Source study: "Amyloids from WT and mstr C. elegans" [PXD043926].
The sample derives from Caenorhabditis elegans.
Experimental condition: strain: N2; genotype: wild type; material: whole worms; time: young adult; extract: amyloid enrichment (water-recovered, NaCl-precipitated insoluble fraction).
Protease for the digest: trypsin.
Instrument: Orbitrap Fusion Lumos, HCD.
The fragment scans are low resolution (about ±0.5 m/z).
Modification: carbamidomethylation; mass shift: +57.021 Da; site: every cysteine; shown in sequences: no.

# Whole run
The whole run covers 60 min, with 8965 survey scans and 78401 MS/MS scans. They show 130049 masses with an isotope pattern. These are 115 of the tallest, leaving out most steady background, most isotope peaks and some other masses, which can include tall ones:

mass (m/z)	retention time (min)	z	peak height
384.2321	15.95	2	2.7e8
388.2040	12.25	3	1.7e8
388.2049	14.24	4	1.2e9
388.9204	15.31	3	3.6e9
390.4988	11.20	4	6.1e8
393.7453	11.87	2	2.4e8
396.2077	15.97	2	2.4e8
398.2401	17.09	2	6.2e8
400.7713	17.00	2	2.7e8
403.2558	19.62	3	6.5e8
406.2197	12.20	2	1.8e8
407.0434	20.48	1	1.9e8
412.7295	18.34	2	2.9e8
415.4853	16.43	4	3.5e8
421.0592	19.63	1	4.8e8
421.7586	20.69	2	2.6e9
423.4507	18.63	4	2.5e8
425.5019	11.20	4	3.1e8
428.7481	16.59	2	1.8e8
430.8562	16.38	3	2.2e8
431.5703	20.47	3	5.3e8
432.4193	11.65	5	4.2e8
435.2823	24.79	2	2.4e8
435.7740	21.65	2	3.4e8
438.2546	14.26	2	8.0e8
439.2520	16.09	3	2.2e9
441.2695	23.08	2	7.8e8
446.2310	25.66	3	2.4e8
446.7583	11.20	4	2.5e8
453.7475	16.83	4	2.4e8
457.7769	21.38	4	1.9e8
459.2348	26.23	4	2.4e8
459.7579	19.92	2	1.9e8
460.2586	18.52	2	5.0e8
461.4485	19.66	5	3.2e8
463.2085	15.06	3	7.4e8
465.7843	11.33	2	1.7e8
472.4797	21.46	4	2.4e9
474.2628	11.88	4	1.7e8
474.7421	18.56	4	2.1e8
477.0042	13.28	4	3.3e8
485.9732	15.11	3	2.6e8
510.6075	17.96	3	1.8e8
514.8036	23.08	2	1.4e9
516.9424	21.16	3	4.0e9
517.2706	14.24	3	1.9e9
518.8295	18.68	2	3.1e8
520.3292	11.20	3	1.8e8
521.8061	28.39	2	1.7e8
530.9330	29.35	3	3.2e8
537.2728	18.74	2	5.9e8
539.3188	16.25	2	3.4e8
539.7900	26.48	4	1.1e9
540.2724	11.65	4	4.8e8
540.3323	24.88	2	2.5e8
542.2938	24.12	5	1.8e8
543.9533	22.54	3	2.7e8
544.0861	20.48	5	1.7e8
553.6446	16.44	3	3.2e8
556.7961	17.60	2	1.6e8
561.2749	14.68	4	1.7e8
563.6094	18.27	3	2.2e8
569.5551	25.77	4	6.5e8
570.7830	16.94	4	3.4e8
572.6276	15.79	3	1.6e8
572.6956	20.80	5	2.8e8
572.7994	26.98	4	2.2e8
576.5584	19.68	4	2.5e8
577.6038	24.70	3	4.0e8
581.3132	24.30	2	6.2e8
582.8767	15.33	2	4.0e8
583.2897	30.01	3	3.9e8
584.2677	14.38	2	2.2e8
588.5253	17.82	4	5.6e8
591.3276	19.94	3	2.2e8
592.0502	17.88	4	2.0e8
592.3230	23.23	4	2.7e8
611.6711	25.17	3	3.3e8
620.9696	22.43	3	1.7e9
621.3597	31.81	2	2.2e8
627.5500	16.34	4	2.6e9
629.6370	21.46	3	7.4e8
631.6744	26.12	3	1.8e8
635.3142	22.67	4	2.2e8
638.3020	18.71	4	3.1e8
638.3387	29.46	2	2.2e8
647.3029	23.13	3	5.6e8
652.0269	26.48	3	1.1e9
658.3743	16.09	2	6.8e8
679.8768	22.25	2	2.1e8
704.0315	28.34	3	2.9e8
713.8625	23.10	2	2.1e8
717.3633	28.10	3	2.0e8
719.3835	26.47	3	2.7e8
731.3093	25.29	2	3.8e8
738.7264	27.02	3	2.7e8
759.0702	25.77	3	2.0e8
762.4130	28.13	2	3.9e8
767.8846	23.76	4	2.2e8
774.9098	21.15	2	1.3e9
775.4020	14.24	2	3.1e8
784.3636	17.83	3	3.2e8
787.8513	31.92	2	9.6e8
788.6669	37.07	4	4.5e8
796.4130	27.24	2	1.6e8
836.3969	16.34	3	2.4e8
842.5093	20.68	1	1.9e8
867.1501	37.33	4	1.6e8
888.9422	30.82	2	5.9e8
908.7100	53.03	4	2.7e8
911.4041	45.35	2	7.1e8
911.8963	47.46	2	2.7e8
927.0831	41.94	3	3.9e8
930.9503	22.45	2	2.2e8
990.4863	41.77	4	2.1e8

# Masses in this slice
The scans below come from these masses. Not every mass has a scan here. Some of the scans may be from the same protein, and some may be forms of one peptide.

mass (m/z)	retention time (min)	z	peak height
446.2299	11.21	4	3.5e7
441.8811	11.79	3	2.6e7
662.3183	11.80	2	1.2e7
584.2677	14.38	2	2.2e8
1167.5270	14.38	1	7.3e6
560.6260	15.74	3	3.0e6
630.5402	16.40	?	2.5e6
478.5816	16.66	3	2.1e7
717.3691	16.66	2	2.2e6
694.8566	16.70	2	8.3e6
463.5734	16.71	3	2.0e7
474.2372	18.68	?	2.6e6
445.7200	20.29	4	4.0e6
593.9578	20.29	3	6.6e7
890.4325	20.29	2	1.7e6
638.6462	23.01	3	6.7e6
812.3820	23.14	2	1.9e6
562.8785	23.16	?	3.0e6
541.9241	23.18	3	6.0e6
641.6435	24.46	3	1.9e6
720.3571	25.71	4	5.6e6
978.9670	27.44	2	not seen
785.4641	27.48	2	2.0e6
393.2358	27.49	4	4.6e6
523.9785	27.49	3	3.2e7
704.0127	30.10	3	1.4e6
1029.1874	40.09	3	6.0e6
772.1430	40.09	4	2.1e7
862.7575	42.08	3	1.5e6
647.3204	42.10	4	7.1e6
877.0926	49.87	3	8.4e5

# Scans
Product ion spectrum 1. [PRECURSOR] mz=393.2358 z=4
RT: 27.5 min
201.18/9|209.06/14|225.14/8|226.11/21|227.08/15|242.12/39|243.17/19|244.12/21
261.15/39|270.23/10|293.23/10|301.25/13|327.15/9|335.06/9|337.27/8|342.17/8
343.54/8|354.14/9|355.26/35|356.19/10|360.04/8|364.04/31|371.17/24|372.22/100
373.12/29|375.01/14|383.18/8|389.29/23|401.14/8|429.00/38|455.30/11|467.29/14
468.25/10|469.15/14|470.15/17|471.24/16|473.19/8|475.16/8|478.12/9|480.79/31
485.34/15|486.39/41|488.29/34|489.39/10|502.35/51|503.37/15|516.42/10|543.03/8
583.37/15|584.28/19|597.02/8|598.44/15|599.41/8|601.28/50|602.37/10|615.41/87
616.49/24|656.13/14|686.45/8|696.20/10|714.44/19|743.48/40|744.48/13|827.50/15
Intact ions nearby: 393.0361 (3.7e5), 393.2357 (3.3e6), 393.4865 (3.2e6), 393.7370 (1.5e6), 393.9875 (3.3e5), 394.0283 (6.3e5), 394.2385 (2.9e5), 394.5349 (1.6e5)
Putative IDs:
1. IKEDDLIKILQNK | very strong
Protein: Myosin regulatory light chain 1 (mlc-1, P19625) (or a close relative)
Peak labels: 261.15: y2 | 389.29: y3 | 502.35: y4 | 615.41: y5 | 743.48: y6 | 372.22: y6 2+ | 429.00: y7 2+ | 543.03: y9 2+ | 242.12: b2 | 601.28: b5 | 301.25: b5 2+ | 714.44: b6 | 827.50: b7 | 225.14: b2-NH3 | 584.28: b5-NH3 | 244.12: y2-NH3 or b4 2+ | 371.17: b3 or y3-H2O | 485.34: y8 2+ or y4-NH3 | 486.39: b4 or y12 3+ | 503.37: y4 isotope | 602.37: b5 isotope | 616.49: y5 isotope | 744.48: y6 isotope

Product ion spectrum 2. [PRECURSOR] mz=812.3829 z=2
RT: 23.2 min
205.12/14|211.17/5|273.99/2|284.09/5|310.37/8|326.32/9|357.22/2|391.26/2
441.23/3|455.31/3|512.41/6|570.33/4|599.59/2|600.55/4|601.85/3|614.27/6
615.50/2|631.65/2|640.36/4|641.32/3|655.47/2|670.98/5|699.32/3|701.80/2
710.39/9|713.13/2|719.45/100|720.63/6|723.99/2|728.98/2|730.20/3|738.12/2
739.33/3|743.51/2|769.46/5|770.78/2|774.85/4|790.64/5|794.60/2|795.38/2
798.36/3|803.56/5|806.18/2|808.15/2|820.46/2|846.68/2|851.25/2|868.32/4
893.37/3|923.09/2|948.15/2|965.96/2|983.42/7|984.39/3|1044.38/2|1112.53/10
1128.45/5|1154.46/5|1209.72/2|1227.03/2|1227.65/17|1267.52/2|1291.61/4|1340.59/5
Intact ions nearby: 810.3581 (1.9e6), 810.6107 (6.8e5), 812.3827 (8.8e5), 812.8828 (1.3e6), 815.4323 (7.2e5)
Putative IDs:
1. GEPLDEDEVKAMYK | very strong
Protein: Myosin regulatory light chain 1 (mlc-1, P19625) (or a close relative)
Peak labels: 310.37: y2 | 441.23: y3 | 640.36: y5 | 983.42: y8 | 1227.65: y10 | 614.27: y10 2+ | 1340.59: y11 | 670.98: y11 2+ | 719.45: y12 2+ | 284.09: b3 | 710.39: y12-H2O 2+ | 1112.53: y9 or b10 | 803.56: parent-H2O 2+

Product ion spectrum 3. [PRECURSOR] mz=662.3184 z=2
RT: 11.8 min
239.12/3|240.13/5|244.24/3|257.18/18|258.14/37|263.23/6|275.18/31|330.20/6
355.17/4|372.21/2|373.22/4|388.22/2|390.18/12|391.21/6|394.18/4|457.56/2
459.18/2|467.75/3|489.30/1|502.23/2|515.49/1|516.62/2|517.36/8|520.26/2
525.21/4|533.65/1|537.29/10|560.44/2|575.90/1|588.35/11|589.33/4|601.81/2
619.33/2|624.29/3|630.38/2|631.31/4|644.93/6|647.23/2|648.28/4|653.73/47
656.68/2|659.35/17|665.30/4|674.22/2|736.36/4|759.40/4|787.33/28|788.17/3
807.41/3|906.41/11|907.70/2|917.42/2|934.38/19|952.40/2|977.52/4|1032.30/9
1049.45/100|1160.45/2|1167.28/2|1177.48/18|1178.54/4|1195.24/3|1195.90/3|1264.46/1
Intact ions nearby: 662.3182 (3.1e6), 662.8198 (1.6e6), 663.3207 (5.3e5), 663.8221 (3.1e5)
Putative IDs:
1. RSGSEAAQFDQK | very strong
Protein: Myosin regulatory light chain 1 (mlc-1, P19625) (or a close relative)
Peak labels: 275.18: y2 | 390.18: y3 | 537.29: y4 | 665.30: y5 | 736.36: y6 | 807.41: y7 | 244.24: b2 | 388.22: b4 | 517.36: b5 | 588.35: b6 | 659.35: b7 | 330.20: b7 2+ | 787.33: b8 | 394.18: b8 2+ | 934.38: b9 | 467.75: b9 2+ | 1049.45: b10 | 525.21: b10 2+ | 1177.48: b11 | 257.18: y2-H2O | 258.14: y2-NH3 | 373.22: y3-NH3 | 648.28: y5-NH3 | 917.42: b9-NH3 | 1032.30: b10-NH3 | 631.31: a7 | 759.40: a8 | 906.41: a9 | 653.73: parent-H2O 2+ | 589.33: b6 isotope | 788.17: b8 isotope | 1178.54: b11 isotope

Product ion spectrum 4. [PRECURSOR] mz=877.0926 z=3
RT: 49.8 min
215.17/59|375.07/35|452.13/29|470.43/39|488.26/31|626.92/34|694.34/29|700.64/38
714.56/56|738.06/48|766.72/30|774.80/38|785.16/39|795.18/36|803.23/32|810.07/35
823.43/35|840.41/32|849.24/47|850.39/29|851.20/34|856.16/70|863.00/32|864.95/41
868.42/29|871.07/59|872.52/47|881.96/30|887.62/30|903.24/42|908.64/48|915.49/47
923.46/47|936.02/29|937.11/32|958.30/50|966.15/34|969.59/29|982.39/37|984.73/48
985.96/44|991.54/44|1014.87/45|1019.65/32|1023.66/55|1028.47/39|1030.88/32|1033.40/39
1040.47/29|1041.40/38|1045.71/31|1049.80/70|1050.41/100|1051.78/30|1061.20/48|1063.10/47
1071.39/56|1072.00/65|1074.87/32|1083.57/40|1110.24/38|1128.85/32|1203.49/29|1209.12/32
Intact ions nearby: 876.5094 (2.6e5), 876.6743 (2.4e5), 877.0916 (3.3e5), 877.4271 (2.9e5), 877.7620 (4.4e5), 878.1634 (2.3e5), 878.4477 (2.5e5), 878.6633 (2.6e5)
Putative IDs:
1. LTGTDPEATIIGAFAMFDK[+43.0058]KDCGK | very weak
2. LTGTDPEATIIGAFAMFDKK[+43.0058]DCGK | very weak
The peaks do not settle the modification site.
Protein: Myosin regulatory light chain 1 (mlc-1, P19625), if the peptide is right
Peak labels (best match): 1040.47: y8 | 872.52: y15 2+ | 1072.00: y19 2+ | 215.17: b2 | 488.26: b5 | 694.34: b14 2+ | 868.42: b9-H2O

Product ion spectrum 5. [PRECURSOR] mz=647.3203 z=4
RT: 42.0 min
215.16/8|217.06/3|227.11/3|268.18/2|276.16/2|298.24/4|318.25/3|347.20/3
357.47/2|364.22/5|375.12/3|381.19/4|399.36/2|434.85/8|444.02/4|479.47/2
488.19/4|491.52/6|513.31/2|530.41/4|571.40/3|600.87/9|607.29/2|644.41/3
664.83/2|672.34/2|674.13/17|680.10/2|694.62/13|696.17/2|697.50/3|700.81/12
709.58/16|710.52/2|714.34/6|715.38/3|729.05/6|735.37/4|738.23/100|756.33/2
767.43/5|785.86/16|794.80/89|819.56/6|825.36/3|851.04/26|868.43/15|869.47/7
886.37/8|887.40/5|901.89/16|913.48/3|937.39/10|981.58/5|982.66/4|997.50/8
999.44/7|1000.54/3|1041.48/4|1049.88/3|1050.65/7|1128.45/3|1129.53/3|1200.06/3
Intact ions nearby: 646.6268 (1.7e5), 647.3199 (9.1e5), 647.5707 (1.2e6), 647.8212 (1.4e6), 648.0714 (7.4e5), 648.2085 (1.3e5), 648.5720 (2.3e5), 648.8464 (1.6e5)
Putative IDs:
1. LTGTDPEATIIGAFAMFDKKDCGK | very strong
Protein: Myosin regulatory light chain 1 (mlc-1, P19625)
Peak labels: 364.22: y3 | 607.29: y5 | 735.37: y6 | 997.50: y8 | 1128.45: y9 | 674.13: y11 2+ | 709.58: y12 2+ | 738.23: y13 2+ | 794.80: y14 2+ | 851.04: y15 2+ | 901.89: y16 2+ | 937.39: y17 2+ | 215.16: b2 | 488.19: b5 | 714.34: b7 | 886.37: b9 | 999.44: b10 | 694.62: b14 2+ | 347.20: y3-NH3 | 767.43: b8-H2O | 868.43: b9-H2O | 715.38: b7 isotope | 869.47: b9-H2O isotope | 887.40: b9 isotope | 1000.54: b10 isotope

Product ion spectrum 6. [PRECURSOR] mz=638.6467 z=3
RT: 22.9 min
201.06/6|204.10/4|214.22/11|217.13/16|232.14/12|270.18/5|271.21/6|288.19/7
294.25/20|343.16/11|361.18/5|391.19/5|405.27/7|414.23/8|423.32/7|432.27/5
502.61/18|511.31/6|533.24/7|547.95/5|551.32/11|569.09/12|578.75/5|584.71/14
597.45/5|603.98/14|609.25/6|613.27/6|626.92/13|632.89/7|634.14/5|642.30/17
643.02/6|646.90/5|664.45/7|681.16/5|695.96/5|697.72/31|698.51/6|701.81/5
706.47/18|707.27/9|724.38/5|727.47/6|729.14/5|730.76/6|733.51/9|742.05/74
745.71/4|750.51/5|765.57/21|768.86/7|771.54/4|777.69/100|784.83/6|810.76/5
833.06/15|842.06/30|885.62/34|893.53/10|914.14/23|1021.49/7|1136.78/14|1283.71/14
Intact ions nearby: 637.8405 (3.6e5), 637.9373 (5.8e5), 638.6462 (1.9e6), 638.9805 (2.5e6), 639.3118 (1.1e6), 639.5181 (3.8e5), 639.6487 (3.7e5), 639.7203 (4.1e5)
Putative IDs:
1. SGSEAAQFDQKTIQEFK | very strong
Protein: Myosin regulatory light chain 1 (mlc-1, P19625) (or a close relative)
Peak labels: 294.25: y2 | 423.32: y3 | 551.32: y4 | 664.45: y5 | 765.57: y6 | 893.53: y7 | 1136.78: y9 | 569.09: y9 2+ | 1283.71: y10 | 642.30: y10 2+ | 706.47: y11 2+ | 742.05: y12 2+ | 777.69: y13 2+ | 842.06: y14 2+ | 885.62: y15 2+ | 914.14: y16 2+ | 232.14: b3 | 361.18: b4 | 432.27: b5 | 1021.49: b10 | 405.27: y3-H2O | 533.24: y4-H2O | 833.06: y14-H2O 2+ | 214.22: b3-H2O | 343.16: b4-H2O | 414.23: b5-H2O | 613.27: b7-H2O | 204.10: a3

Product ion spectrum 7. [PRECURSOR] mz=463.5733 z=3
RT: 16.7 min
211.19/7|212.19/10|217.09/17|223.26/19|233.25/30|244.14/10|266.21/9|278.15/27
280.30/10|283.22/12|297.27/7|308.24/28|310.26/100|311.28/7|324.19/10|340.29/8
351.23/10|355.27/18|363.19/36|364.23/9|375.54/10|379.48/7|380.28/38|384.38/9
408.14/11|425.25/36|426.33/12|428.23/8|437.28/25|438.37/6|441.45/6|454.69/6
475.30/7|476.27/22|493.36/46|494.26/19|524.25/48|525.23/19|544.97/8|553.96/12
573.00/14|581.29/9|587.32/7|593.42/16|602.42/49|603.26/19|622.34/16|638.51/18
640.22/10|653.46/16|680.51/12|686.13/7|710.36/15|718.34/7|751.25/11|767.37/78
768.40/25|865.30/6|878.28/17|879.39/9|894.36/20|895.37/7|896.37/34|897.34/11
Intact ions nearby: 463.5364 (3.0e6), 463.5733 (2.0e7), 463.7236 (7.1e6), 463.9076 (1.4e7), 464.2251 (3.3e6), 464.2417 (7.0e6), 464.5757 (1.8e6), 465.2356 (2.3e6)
Putative IDs:
1. GKPPIEGGEVDYK | very strong
Protein: Myosin regulatory light chain 1 (mlc-1, P19625) (or a close relative)
Peak labels: 310.26: y2 | 425.25: y3 | 524.25: y4 | 653.46: y5 | 710.36: y6 | 767.37: y7 | 384.38: y7 2+ | 896.37: y8 | 553.96: y10 2+ | 602.42: y11 2+ | 283.22: b3 | 380.28: b4 | 493.36: b5 | 622.34: b6 | 340.29: b7 2+ | 544.97: y10-H2O 2+ | 266.21: b3-NH3 | 363.19: b4-NH3 | 475.30: b5-H2O | 476.27: b5-NH3 | 718.34: b8-H2O | 364.23: b4-NH3 isotope | 426.33: y3 isotope | 494.26: b5 isotope | 525.23: y4 isotope | 768.40: y7 isotope | 897.34: y8 isotope

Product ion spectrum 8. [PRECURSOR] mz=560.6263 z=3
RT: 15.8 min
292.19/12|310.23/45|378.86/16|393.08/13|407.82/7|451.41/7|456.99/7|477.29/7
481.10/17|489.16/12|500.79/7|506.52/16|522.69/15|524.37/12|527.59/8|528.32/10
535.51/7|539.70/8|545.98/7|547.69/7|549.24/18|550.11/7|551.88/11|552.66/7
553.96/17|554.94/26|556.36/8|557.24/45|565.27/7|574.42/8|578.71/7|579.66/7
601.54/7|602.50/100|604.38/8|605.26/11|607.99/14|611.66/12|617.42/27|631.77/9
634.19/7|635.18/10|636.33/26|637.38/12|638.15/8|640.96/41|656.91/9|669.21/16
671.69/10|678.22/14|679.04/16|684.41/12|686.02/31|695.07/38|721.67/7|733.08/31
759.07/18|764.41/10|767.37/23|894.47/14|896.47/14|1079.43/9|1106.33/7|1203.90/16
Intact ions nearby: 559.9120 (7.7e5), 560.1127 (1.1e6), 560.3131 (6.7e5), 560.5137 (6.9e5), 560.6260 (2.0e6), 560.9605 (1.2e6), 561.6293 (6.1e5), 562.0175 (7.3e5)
Relative to scan 7, the neutral mass is about 291.16 Da heavier. Recurring here: scan 7's y2, y4, y8, y10 2+ and y11 2+. Moved by the same mass: scan 7's b3 to 574.42 (b5 here).
Putative IDs:
1. YKGKPPIEGGEVDYK | very strong
Protein: Myosin regulatory light chain 1 (mlc-1, P19625) (or a close relative)
Peak labels: 310.23: y2 | 524.37: y4 | 896.47: y8 | 553.96: y10 2+ | 602.50: y11 2+ | 695.07: y13 2+ | 292.19: b2 | 477.29: b4 | 574.42: b5 | 393.08: b7 2+ | 578.71: b11 2+ | 686.02: b13 2+ | 636.33: y5-NH3 | 556.36: b5-H2O | 767.37: y7 or b14 2+ | 554.94: parent-H2O 3+ | 637.38: y5-NH3 isotope

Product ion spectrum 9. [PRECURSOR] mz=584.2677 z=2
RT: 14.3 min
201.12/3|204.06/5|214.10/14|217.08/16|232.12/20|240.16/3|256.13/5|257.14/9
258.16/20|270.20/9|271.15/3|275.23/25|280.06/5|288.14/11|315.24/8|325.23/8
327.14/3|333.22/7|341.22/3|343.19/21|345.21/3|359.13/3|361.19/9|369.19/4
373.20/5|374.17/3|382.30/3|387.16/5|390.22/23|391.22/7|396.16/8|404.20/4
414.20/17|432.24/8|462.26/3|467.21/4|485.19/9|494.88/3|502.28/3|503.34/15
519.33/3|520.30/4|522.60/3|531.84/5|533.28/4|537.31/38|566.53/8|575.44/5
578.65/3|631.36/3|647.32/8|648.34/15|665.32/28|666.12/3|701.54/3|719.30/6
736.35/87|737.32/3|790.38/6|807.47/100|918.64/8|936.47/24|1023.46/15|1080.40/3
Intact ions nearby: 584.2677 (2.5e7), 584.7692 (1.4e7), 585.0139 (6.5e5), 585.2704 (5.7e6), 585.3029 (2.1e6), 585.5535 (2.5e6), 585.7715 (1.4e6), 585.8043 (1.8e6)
Relative to scan 3, this peptide measures about 156.10 Da lighter. Recurring here: that scan's y2, y3, y4, y5, y6 and y7. Shifted by that mass: scan 3's b4 to 232.12 (b3 here), b5 to 361.19 (b4 here), b6 to 432.24 (b5 here), b7 to 503.34 (b6 here), b8 to 631.36 (b7 here).
Putative IDs:
1. SGSEAAQFDQK | very strong
Protein: Myosin regulatory light chain 1 (mlc-1, P19625) (or a close relative)
Peak labels: 275.23: y2 | 390.22: y3 | 537.31: y4 | 665.32: y5 | 736.35: y6 | 807.47: y7 | 936.47: y8 | 1023.46: y9 | 232.12: b3 | 361.19: b4 | 432.24: b5 | 503.34: b6 | 631.36: b7 | 257.14: y2-H2O | 258.16: y2-NH3 | 373.20: y3-NH3 | 519.33: y4-H2O | 520.30: y4-NH3 | 647.32: y5-H2O | 648.34: y5-NH3 | 719.30: y6-NH3 | 790.38: y7-NH3 | 214.10: b3-H2O | 343.19: b4-H2O | 414.20: b5-H2O | 485.19: b6-H2O | 204.06: a3 | 575.44: parent-H2O 2+ | 391.22: y3 isotope | 737.32: y6 isotope

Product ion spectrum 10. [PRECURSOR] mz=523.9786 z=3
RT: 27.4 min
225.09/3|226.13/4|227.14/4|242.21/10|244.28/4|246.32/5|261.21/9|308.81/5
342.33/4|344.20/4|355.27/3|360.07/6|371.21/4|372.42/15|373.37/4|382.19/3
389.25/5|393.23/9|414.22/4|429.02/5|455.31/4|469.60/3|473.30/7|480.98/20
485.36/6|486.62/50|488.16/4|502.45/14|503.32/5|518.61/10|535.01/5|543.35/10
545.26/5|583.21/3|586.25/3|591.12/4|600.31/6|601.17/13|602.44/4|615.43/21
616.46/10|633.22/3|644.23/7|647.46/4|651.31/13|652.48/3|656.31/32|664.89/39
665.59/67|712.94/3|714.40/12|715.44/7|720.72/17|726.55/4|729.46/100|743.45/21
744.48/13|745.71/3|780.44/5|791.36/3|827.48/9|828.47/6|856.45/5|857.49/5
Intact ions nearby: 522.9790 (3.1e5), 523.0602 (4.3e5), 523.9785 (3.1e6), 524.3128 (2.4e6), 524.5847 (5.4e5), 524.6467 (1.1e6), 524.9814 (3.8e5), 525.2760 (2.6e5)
Same neutral mass as scan 1, at another charge and at about the same time. The peaks in common include scan 1's b6, b7, y2, y3, y4, y5, y6 and y6 2+.
Putative IDs:
1. IKEDDLIKILQNK | very strong
Protein: Myosin regulatory light chain 1 (mlc-1, P19625) (or a close relative)
Peak labels: 261.21: y2 | 389.25: y3 | 502.45: y4 | 615.43: y5 | 743.45: y6 | 372.42: y6 2+ | 664.89: y11 2+ | 486.62: y12 3+ | 242.21: b2 | 601.17: b5 | 714.40: b6 | 827.48: b7 | 414.22: b7 2+ | 503.32: y4 isotope | 616.46: y5 isotope | 715.44: b6 isotope

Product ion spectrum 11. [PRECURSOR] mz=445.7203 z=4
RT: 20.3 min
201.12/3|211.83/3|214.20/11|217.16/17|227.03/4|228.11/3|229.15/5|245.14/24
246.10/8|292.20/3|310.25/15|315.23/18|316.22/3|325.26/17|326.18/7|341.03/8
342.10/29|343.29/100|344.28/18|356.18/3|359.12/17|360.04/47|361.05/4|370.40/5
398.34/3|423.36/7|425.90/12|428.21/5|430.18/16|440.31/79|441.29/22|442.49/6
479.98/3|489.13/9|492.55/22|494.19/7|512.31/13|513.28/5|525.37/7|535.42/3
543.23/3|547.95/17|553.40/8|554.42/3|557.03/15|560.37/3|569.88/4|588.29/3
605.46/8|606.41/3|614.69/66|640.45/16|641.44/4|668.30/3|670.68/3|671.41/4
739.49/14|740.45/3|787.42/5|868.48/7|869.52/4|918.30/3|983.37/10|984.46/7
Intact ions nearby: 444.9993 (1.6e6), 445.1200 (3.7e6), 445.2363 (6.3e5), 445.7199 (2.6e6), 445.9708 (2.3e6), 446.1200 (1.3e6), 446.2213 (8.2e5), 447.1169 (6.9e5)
Against scan 2, the neutral mass is about 156.10 Da heavier. The peaks in common include scan 2's y2, y5 and y10 2+. Moved by the same mass: scan 2's b3 to 440.31 (b4 here).
Putative IDs:
1. RGEPLDEDEVKAMYK | very strong
Protein: Myosin regulatory light chain 1 (mlc-1, P19625) (or a close relative)
Peak labels: 310.25: y2 | 512.31: y4 | 640.45: y5 | 739.49: y6 | 868.48: y7 | 492.55: y8 2+ | 557.03: y9 2+ | 614.69: y10 2+ | 214.20: b2 | 343.29: b3 | 440.31: b4 | 553.40: b5 | 668.30: b6 | 292.20: y2-H2O | 425.90: y7-H2O 2+ | 547.95: y9-H2O 2+ | 605.46: y10-H2O 2+ | 325.26: b3-H2O | 535.42: b5-H2O | 315.23: a3 | 525.37: a5 | 513.28: y4 isotope | 554.42: b5 isotope | 641.44: y5 isotope | 740.45: y6 isotope | 869.52: y7 isotope

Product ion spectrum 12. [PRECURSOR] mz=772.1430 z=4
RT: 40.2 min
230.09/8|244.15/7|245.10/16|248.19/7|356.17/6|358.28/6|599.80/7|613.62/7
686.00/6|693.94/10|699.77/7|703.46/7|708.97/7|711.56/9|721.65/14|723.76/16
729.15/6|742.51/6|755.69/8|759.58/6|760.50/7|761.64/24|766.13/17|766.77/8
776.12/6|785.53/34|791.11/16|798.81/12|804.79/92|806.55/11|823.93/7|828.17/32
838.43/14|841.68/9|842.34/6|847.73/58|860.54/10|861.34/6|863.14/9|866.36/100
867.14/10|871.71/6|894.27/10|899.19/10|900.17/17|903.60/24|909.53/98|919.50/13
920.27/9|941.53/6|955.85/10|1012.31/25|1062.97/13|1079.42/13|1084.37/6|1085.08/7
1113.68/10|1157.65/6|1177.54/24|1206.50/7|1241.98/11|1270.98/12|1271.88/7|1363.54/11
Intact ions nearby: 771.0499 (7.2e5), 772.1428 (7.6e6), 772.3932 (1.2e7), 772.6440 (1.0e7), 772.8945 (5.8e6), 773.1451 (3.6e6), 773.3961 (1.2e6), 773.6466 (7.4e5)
Putative IDs:
1. GKPPIEGGEVDYKAFAHLITTGAQDELASA | strong
Protein: Myosin regulatory light chain 1 (mlc-1, P19625) (or a close relative)
Peak labels: 248.19: y3 | 1079.42: b11 | 686.00: b13 2+ | 721.65: b14 2+ | 899.19: b17 2+ | 955.85: b18 2+ | 1012.31: b19 2+ | 1062.97: b20 2+ | 761.64: b22 3+ | 1177.54: b23 2+ | 785.53: b23 3+ | 828.17: b24 3+ | 866.36: b25 3+ | 1363.54: b26 2+ | 909.53: b26 3+ | 230.09: y3-H2O

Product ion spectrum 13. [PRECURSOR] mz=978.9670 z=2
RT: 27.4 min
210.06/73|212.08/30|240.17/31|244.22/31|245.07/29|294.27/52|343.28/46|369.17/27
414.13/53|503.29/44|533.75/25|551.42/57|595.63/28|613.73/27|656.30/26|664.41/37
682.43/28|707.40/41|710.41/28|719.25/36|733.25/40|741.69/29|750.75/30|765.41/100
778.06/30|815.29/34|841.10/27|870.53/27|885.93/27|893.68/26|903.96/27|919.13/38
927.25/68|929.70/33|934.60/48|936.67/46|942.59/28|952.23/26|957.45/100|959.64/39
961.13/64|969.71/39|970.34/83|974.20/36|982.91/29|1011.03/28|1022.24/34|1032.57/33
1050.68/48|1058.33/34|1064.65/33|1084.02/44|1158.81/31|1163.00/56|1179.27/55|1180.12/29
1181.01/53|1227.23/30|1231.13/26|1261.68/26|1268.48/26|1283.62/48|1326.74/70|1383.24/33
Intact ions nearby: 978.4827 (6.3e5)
Against scan 6, this peptide measures about 43.00 Da heavier. The peaks in common include scan 6's y2, y4, y5 and y6. Moved by the same mass: scan 6's y7 to 936.67, y10 to 1326.74.
Putative IDs:
1. SGSEAAQFDQK[+43.0058]TIQEFK | strong
Protein: Myosin regulatory light chain 1 (mlc-1, P19625) (or a close relative)
Peak labels: 294.27: y2 | 551.42: y4 | 664.41: y5 | 765.41: y6 | 936.67: y7 | 1064.65: y8 | 1326.74: y10 | 503.29: b6 | 893.68: b9 | 343.28: b4-H2O | 970.34: parent-H2O 2+

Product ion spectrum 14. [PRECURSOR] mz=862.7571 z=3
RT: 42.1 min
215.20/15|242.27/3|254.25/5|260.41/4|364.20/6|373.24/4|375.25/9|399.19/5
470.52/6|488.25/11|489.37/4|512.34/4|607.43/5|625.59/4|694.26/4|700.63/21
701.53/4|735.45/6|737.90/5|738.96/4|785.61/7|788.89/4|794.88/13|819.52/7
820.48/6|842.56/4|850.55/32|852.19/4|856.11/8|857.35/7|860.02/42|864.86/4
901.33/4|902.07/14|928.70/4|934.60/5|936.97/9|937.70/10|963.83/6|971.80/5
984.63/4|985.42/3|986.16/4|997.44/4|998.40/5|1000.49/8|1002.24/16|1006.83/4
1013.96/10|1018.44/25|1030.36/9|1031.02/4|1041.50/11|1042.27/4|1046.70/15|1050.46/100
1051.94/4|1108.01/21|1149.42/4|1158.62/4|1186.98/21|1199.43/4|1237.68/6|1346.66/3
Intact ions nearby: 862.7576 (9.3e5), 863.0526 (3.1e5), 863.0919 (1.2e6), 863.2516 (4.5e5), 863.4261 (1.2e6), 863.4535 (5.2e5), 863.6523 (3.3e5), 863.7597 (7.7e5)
The same neutral mass as scan 5, at another charge and at about the same time. Shared peaks include that scan's b5, y3, y5, y6, y8, y13 2+, y14 2+ and y17 2+.
Putative IDs:
1. LTGTDPEATIIGAFAMFDKKDCGK | very strong
Protein: Myosin regulatory light chain 1 (mlc-1, P19625)
Peak labels: 364.20: y3 | 607.43: y5 | 735.45: y6 | 850.55: y7 | 997.44: y8 | 1346.66: y11 | 737.90: y13 2+ | 794.88: y14 2+ | 936.97: y17 2+ | 1050.46: y19 2+ | 1108.01: y20 2+ | 1186.98: y22 2+ | 215.20: b2 | 373.24: b4 | 488.25: b5 | 254.25: b3-H2O | 860.02: b17-H2O 2+ | 700.63: y19 3+ or y12-H2O 2+ | 1041.50: y19-H2O 2+ or y19-NH3 2+ | 489.37: b5 isotope

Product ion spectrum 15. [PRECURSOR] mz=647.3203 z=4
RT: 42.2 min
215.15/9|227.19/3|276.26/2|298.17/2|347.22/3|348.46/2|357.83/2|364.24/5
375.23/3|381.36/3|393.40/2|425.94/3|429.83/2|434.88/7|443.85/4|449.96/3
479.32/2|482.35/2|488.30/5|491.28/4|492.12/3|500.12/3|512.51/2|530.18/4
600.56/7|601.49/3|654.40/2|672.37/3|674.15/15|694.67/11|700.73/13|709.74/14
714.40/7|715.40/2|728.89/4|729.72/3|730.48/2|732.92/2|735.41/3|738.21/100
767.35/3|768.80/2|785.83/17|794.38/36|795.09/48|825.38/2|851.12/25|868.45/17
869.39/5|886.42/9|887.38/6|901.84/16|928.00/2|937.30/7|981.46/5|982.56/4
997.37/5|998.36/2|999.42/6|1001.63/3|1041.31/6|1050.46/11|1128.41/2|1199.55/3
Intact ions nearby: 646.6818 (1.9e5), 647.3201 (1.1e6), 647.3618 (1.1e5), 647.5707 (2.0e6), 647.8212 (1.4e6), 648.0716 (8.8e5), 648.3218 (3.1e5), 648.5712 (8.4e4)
Same precursor as scan 5 and at about the same time. Recurring here: that scan's y8, y9, y11 2+, y12 2+, y13 2+, y14 2+, y15 2+ and y16 2+.
Putative IDs:
1. LTGTDPEATIIGAFAMFDKKDCGK | very strong
Protein: Myosin regulatory light chain 1 (mlc-1, P19625)
Peak labels: 364.24: y3 | 479.32: y4 | 735.41: y6 | 997.37: y8 | 1128.41: y9 | 1199.55: y10 | 674.15: y11 2+ | 709.74: y12 2+ | 738.21: y13 2+ | 794.38: y14 2+ | 851.12: y15 2+ | 901.84: y16 2+ | 1001.63: y18 2+ | 1050.46: y19 2+ | 215.15: b2 | 488.30: b5 | 714.40: b7 | 886.42: b9 | 999.42: b10 | 767.35: b8-H2O | 868.45: b9-H2O | 694.67: b14 2+ or y19-H2O 3+ | 715.40: b7 isotope | 869.39: b9-H2O isotope | 887.38: b9 isotope | 998.36: y8 isotope

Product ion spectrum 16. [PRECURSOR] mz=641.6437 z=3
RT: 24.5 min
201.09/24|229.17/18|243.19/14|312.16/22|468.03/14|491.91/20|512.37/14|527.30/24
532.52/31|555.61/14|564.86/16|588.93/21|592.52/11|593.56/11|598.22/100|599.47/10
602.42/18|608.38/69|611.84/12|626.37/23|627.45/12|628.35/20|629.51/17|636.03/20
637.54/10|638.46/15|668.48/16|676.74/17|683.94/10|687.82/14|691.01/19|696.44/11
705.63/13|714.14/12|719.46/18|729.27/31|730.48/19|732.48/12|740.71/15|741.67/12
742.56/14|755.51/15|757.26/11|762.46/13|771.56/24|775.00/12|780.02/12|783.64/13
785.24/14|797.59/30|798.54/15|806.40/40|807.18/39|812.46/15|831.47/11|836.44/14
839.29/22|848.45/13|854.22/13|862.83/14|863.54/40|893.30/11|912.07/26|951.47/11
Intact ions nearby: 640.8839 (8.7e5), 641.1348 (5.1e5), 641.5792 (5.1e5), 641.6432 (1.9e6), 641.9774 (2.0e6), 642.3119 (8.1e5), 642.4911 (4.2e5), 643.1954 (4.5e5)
Putative IDs:
1. TPLACADPDKEVVHEEL | strong
Protein: Glucosidase 2 subunit beta (CELE_ZK1307.8, G5EC87)
Peak labels: 527.30: y4 | 626.37: y5 | 491.91: y8 2+ | 691.01: y12 2+ | 806.40: y14 2+ | 862.83: y15 2+ | 312.16: b3 | 729.27: b7 | 243.19: y2-H2O | 836.44: y7-H2O | 598.22: y10 2+ or b16 3+ | 608.38: y16 3+ or y5-H2O | 627.45: y5 isotope

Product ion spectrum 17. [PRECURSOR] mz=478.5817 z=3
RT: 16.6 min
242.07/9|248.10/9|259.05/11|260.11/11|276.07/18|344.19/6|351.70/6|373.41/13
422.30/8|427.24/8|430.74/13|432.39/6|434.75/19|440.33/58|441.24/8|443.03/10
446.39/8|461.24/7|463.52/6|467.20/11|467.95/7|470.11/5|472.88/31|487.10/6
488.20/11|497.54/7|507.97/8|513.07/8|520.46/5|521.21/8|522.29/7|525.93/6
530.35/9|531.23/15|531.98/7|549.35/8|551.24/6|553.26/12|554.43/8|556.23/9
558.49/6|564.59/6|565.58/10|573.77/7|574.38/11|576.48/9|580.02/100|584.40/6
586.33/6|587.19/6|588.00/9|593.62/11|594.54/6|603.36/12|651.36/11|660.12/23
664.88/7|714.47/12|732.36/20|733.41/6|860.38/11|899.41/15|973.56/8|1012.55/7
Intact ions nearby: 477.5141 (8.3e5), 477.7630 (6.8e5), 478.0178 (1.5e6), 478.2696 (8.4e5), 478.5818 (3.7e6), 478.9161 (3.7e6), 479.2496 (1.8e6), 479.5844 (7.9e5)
Putative IDs:
1. DCGKIKEDDLIK | very strong
Protein: Myosin regulatory light chain 1 (mlc-1, P19625) (or a close relative)
Peak labels: 260.11: y2 | 373.41: y3 | 488.20: y4 | 603.36: y5 | 732.36: y6 | 860.38: y7 | 430.74: y7 2+ | 973.56: y8 | 551.24: y9 2+ | 580.02: y10 2+ | 660.12: y11 2+ | 440.33: y11 3+ | 276.07: b2 | 461.24: b4 | 574.38: b5 | 351.70: b6 2+ | 531.23: b9 2+ | 588.00: b10 2+ | 586.33: y5-NH3 | 556.23: b5-H2O | 248.10: a2 | 472.88: parent-H2O 3+ | 733.41: y6 isotope

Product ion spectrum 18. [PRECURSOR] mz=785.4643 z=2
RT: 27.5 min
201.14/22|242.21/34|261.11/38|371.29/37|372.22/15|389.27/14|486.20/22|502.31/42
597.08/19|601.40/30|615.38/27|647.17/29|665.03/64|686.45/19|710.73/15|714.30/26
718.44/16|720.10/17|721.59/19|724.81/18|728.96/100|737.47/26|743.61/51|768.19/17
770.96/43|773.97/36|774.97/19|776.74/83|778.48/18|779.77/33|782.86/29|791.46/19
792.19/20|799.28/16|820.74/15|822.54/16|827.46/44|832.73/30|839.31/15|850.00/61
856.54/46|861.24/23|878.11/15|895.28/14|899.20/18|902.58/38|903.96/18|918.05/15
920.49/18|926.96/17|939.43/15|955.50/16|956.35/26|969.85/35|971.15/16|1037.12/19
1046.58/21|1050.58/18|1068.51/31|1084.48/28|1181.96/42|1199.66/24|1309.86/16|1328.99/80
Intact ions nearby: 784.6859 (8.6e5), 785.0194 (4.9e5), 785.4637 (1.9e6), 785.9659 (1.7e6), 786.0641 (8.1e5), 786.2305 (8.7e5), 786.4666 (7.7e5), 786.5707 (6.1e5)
Same neutral mass as scan 1, in a different charge state and at about the same time. Recurring here: scan 1's b5, b6, b7, y2, y3, y4, y5 and y6.
Putative IDs:
1. IKEDDLIKILQNK | very strong
Protein: Myosin regulatory light chain 1 (mlc-1, P19625) (or a close relative)
Peak labels: 261.11: y2 | 389.27: y3 | 502.31: y4 | 615.38: y5 | 743.61: y6 | 856.54: y7 | 969.85: y8 | 1084.48: y9 | 1199.66: y10 | 1328.99: y11 | 665.03: y11 2+ | 728.96: y12 2+ | 242.21: b2 | 371.29: b3 | 486.20: b4 | 601.40: b5 | 714.30: b6 | 827.46: b7 | 955.50: b8 | 1068.51: b9 | 1181.96: b10 | 1309.86: b11 | 1050.58: b9-H2O | 776.74: parent-H2O 2+

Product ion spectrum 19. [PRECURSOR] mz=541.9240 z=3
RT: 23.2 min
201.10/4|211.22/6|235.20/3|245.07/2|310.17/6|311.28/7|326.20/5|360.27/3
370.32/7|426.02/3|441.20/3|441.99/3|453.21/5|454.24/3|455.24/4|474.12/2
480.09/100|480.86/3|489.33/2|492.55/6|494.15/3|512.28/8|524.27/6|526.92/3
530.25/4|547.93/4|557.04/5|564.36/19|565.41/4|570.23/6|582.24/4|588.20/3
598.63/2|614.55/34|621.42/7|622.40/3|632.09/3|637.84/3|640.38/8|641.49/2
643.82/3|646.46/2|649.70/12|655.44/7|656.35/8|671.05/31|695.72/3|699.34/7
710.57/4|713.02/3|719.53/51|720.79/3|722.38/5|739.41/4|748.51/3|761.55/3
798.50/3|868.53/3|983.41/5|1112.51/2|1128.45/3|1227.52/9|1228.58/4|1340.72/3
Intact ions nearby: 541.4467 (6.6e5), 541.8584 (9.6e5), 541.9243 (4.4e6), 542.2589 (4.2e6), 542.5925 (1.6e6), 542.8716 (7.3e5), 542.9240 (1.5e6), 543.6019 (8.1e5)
Same neutral mass as scan 2, at another charge and at about the same time. Shared peaks include scan 2's y3, y5, y8, y10, y10 2+, y11, y11 2+ and y12 2+.
Putative IDs:
1. GEPLDEDEVKAMYK | very strong
Protein: Myosin regulatory light chain 1 (mlc-1, P19625) (or a close relative)
Peak labels: 310.17: y2 | 441.20: y3 | 640.38: y5 | 868.53: y7 | 983.41: y8 | 1227.52: y10 | 614.55: y10 2+ | 1340.72: y11 | 671.05: y11 2+ | 719.53: y12 2+ | 480.09: y12 3+ | 722.38: y6-NH3 | 649.70: b12-NH3 2+ | 512.28: y4 or b5 | 641.49: y5 isotope | 1228.58: y10 isotope

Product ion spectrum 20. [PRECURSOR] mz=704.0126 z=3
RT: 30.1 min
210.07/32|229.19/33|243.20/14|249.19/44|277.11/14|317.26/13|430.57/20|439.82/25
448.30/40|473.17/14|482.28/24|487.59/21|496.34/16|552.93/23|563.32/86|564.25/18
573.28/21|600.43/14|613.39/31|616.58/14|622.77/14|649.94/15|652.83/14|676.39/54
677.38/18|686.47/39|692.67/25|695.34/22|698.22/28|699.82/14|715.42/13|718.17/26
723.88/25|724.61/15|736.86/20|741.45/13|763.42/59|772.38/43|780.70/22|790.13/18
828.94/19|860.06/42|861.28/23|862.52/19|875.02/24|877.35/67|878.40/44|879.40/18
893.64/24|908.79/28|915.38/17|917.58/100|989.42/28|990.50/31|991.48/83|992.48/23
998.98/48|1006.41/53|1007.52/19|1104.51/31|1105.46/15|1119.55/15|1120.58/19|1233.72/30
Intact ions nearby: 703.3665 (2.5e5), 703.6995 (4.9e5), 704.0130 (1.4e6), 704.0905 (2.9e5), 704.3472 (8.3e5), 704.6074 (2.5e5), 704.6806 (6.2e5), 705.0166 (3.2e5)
Putative IDs:
1. IYDDRQSLLENSIDMAAR | very strong
Protein: Delta(3,5)-Delta(2,4)-dienoyl-CoA isomerase, mitochondrial (CELE_Y25C1A.13, Q9TYL2)
Peak labels: 317.26: y3 | 448.30: y4 | 563.32: y5 | 676.39: y6 | 763.42: y7 | 877.35: y8 | 1006.41: y9 | 1119.55: y10 | 724.61: y13 2+ | 860.06: y15 2+ | 917.58: y16 2+ | 998.98: y17 2+ | 277.11: b2 | 991.48: b8 | 496.34: b8 2+ | 1104.51: b9 | 552.93: b9 2+ | 1233.72: b10 | 718.17: b12 2+ | 229.19: y2-NH3 | 989.42: y9-NH3 | 715.42: y13-H2O 2+ | 249.19: a2 | 698.22: parent-H2O 3+ | 564.25: y5 isotope | 677.38: y6 isotope | 992.48: b8 isotope | 1007.52: y9 isotope | 1105.46: b9 isotope

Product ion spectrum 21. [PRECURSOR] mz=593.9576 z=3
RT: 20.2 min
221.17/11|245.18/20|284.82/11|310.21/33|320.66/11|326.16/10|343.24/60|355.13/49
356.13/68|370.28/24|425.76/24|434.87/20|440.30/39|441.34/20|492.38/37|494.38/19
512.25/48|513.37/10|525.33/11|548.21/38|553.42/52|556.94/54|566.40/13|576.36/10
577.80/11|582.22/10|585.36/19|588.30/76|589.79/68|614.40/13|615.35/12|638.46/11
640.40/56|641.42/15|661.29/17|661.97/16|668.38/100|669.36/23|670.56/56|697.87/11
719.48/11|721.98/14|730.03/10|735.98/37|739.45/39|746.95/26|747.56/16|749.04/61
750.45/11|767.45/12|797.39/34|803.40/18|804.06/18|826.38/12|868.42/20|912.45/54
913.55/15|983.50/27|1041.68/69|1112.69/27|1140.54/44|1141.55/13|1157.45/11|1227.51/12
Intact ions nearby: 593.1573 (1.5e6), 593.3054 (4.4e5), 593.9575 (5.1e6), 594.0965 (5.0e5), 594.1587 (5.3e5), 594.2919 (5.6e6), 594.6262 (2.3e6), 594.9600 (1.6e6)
Same neutral mass as scan 11, at another charge and at about the same time. Shared peaks include scan 11's y2, y4, y5, y6, y7, y8 2+, y9 2+ and y10 2+.
Putative IDs:
1. RGEPLDEDEVKAMYK | very strong
Protein: Myosin regulatory light chain 1 (mlc-1, P19625) (or a close relative)
Peak labels: 310.21: y2 | 512.25: y4 | 640.40: y5 | 739.45: y6 | 370.28: y6 2+ | 868.42: y7 | 434.87: y7 2+ | 983.50: y8 | 492.38: y8 2+ | 1112.69: y9 | 556.94: y9 2+ | 1227.51: y10 | 614.40: y10 2+ | 719.48: y12 2+ | 343.24: b3 | 440.30: b4 | 553.42: b5 | 668.38: b6 | 797.39: b7 | 912.45: b8 | 1140.54: b10 | 670.56: b12 2+ | 735.98: b13 2+ | 494.38: y4-H2O | 425.76: y7-H2O 2+ | 803.40: y14-H2O 2+ | 326.16: b3-NH3 | 525.33: a5 | 588.30: parent-H2O 3+ | 513.37: y4 isotope | 641.42: y5 isotope | 669.36: b6 isotope | 913.55: b8 isotope | 1141.55: b10 isotope

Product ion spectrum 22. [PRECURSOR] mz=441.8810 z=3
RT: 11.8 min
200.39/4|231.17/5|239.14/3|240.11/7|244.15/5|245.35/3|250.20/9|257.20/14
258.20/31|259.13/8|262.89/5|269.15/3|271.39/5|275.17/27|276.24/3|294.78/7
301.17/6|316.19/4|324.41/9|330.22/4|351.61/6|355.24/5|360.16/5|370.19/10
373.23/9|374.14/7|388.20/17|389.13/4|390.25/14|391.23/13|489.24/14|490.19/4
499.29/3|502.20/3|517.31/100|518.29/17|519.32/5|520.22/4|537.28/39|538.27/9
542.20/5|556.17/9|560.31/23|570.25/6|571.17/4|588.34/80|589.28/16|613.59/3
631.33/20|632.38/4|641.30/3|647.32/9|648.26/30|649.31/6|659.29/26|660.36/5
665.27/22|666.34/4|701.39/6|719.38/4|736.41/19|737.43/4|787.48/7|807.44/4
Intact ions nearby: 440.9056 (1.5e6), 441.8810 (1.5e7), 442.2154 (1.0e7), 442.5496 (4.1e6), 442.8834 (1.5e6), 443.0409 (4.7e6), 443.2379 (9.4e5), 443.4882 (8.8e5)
The same neutral mass as scan 3, at another charge and at about the same time. The peaks in common include that scan's b7 2+, b8, y2, y3, y4, y5, y6 and y7.
Putative IDs:
1. RSGSEAAQFDQK | very strong
Protein: Myosin regulatory light chain 1 (mlc-1, P19625) (or a close relative)
Peak labels: 275.17: y2 | 390.25: y3 | 537.28: y4 | 665.27: y5 | 736.41: y6 | 807.44: y7 | 244.15: b2 | 301.17: b3 | 388.20: b4 | 517.31: b5 | 588.34: b6 | 294.78: b6 2+ | 659.29: b7 | 330.22: b7 2+ | 787.48: b8 | 257.20: y2-H2O | 258.20: y2-NH3 | 373.23: y3-NH3 | 647.32: y5-H2O | 648.26: y5-NH3 | 370.19: b4-H2O | 499.29: b5-H2O | 570.25: b6-H2O | 641.30: b7-H2O | 489.24: a5 | 389.13: b4 isotope | 518.29: b5 isotope | 538.27: y4 isotope | 649.31: y5-NH3 isotope | 660.36: b7 isotope | 666.34: y5 isotope | 737.43: y6 isotope

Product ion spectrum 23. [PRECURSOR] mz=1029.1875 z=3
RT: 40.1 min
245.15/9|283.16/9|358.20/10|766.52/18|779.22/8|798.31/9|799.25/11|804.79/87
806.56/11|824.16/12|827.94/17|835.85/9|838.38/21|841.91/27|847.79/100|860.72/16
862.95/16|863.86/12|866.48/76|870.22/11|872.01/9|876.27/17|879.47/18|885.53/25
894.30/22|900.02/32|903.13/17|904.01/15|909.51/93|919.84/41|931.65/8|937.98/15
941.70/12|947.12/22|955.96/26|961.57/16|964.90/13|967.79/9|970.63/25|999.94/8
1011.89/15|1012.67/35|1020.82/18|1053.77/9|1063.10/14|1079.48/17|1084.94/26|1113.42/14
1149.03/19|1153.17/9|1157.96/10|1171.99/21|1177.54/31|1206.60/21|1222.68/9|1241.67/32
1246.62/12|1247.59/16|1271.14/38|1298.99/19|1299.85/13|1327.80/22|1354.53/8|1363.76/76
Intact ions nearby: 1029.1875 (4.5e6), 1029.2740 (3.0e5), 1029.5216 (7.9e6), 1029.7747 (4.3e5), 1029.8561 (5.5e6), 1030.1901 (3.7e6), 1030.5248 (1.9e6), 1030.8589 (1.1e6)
Putative IDs:
1. GKPPIEGGEVDYKAFAHLITTGAQDELASA | very weak
Protein: Myosin regulatory light chain 1 (mlc-1, P19625) (or a close relative), if the peptide is right
Peak labels: 967.79: y28 3+ | 283.16: b3 | 1079.48: b11 | 955.96: b18 2+ | 1011.89: b19 2+ | 1113.42: b21 2+ | 1177.54: b23 2+ | 827.94: b24 3+ | 1298.99: b25 2+ | 866.48: b25 3+ | 909.51: b26 3+ | 1053.77: b20-H2O 2+

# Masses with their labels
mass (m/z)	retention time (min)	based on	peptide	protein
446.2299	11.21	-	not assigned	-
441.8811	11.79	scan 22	RSGSEAAQFDQK	mlc-1 (or a close relative)
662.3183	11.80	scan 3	RSGSEAAQFDQK	mlc-1 (or a close relative)
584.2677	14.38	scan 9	SGSEAAQFDQK	mlc-1 (or a close relative)
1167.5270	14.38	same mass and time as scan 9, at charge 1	SGSEAAQFDQK	mlc-1 (or a close relative)
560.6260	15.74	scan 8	YKGKPPIEGGEVDYK	mlc-1 (or a close relative)
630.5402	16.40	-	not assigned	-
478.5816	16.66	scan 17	DCGKIKEDDLIK	mlc-1 (or a close relative)
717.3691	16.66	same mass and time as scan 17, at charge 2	DCGKIKEDDLIK	mlc-1 (or a close relative)
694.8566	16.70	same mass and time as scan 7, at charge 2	GKPPIEGGEVDYK	mlc-1 (or a close relative)
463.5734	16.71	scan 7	GKPPIEGGEVDYK	mlc-1 (or a close relative)
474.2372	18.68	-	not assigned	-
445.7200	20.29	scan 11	RGEPLDEDEVKAMYK	mlc-1 (or a close relative)
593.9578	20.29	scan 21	RGEPLDEDEVKAMYK	mlc-1 (or a close relative)
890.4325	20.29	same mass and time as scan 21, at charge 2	RGEPLDEDEVKAMYK	mlc-1 (or a close relative)
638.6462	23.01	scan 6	SGSEAAQFDQKTIQEFK	mlc-1 (or a close relative)
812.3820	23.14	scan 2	GEPLDEDEVKAMYK	mlc-1 (or a close relative)
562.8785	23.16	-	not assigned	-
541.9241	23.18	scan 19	GEPLDEDEVKAMYK	mlc-1 (or a close relative)
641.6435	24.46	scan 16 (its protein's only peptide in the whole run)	TPLACADPDKEVVHEEL	Glucosidase 2 subunit beta (G5EC87) (rests on one peptide)
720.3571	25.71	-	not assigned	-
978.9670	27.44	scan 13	SGSEAAQFDQK[+43.0058]TIQEFK	mlc-1 (or a close relative)
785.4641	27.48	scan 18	IKEDDLIKILQNK	mlc-1 (or a close relative)
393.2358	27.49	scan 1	IKEDDLIKILQNK	mlc-1 (or a close relative)
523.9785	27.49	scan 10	IKEDDLIKILQNK	mlc-1 (or a close relative)
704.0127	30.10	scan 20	IYDDRQSLLENSIDMAAR	Delta(3,5)-Delta(2,4)-dienoyl-CoA isomerase, mitochondrial (Q9TYL2)
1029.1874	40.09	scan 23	GKPPIEGGEVDYKAFAHLITTGAQDELASA (only a guess)	mlc-1 (or a close relative), if the peptide is right
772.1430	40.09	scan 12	GKPPIEGGEVDYKAFAHLITTGAQDELASA	mlc-1 (or a close relative)
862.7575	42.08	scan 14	LTGTDPEATIIGAFAMFDKKDCGK	mlc-1
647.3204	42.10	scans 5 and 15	LTGTDPEATIIGAFAMFDKKDCGK	mlc-1
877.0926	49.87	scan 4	LTGTDPEATIIGAFAMFDK[+43.0058]KDCGK (only a guess)	mlc-1, if the peptide is right

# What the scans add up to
- Scans 1, 2, 3, 5, 6, 7, 8, 9, 10, 11, 12, 13, 14, 15, 17, 18, 19, 21 and 22: 11 peptides of Myosin regulatory light chain 1 (mlc-1, P19625). These scans cover residues 13-30 and 89-170 of its 170 residues. 10 of the peptides could also come from a close relative. Scans 4 and 23 may belong here too.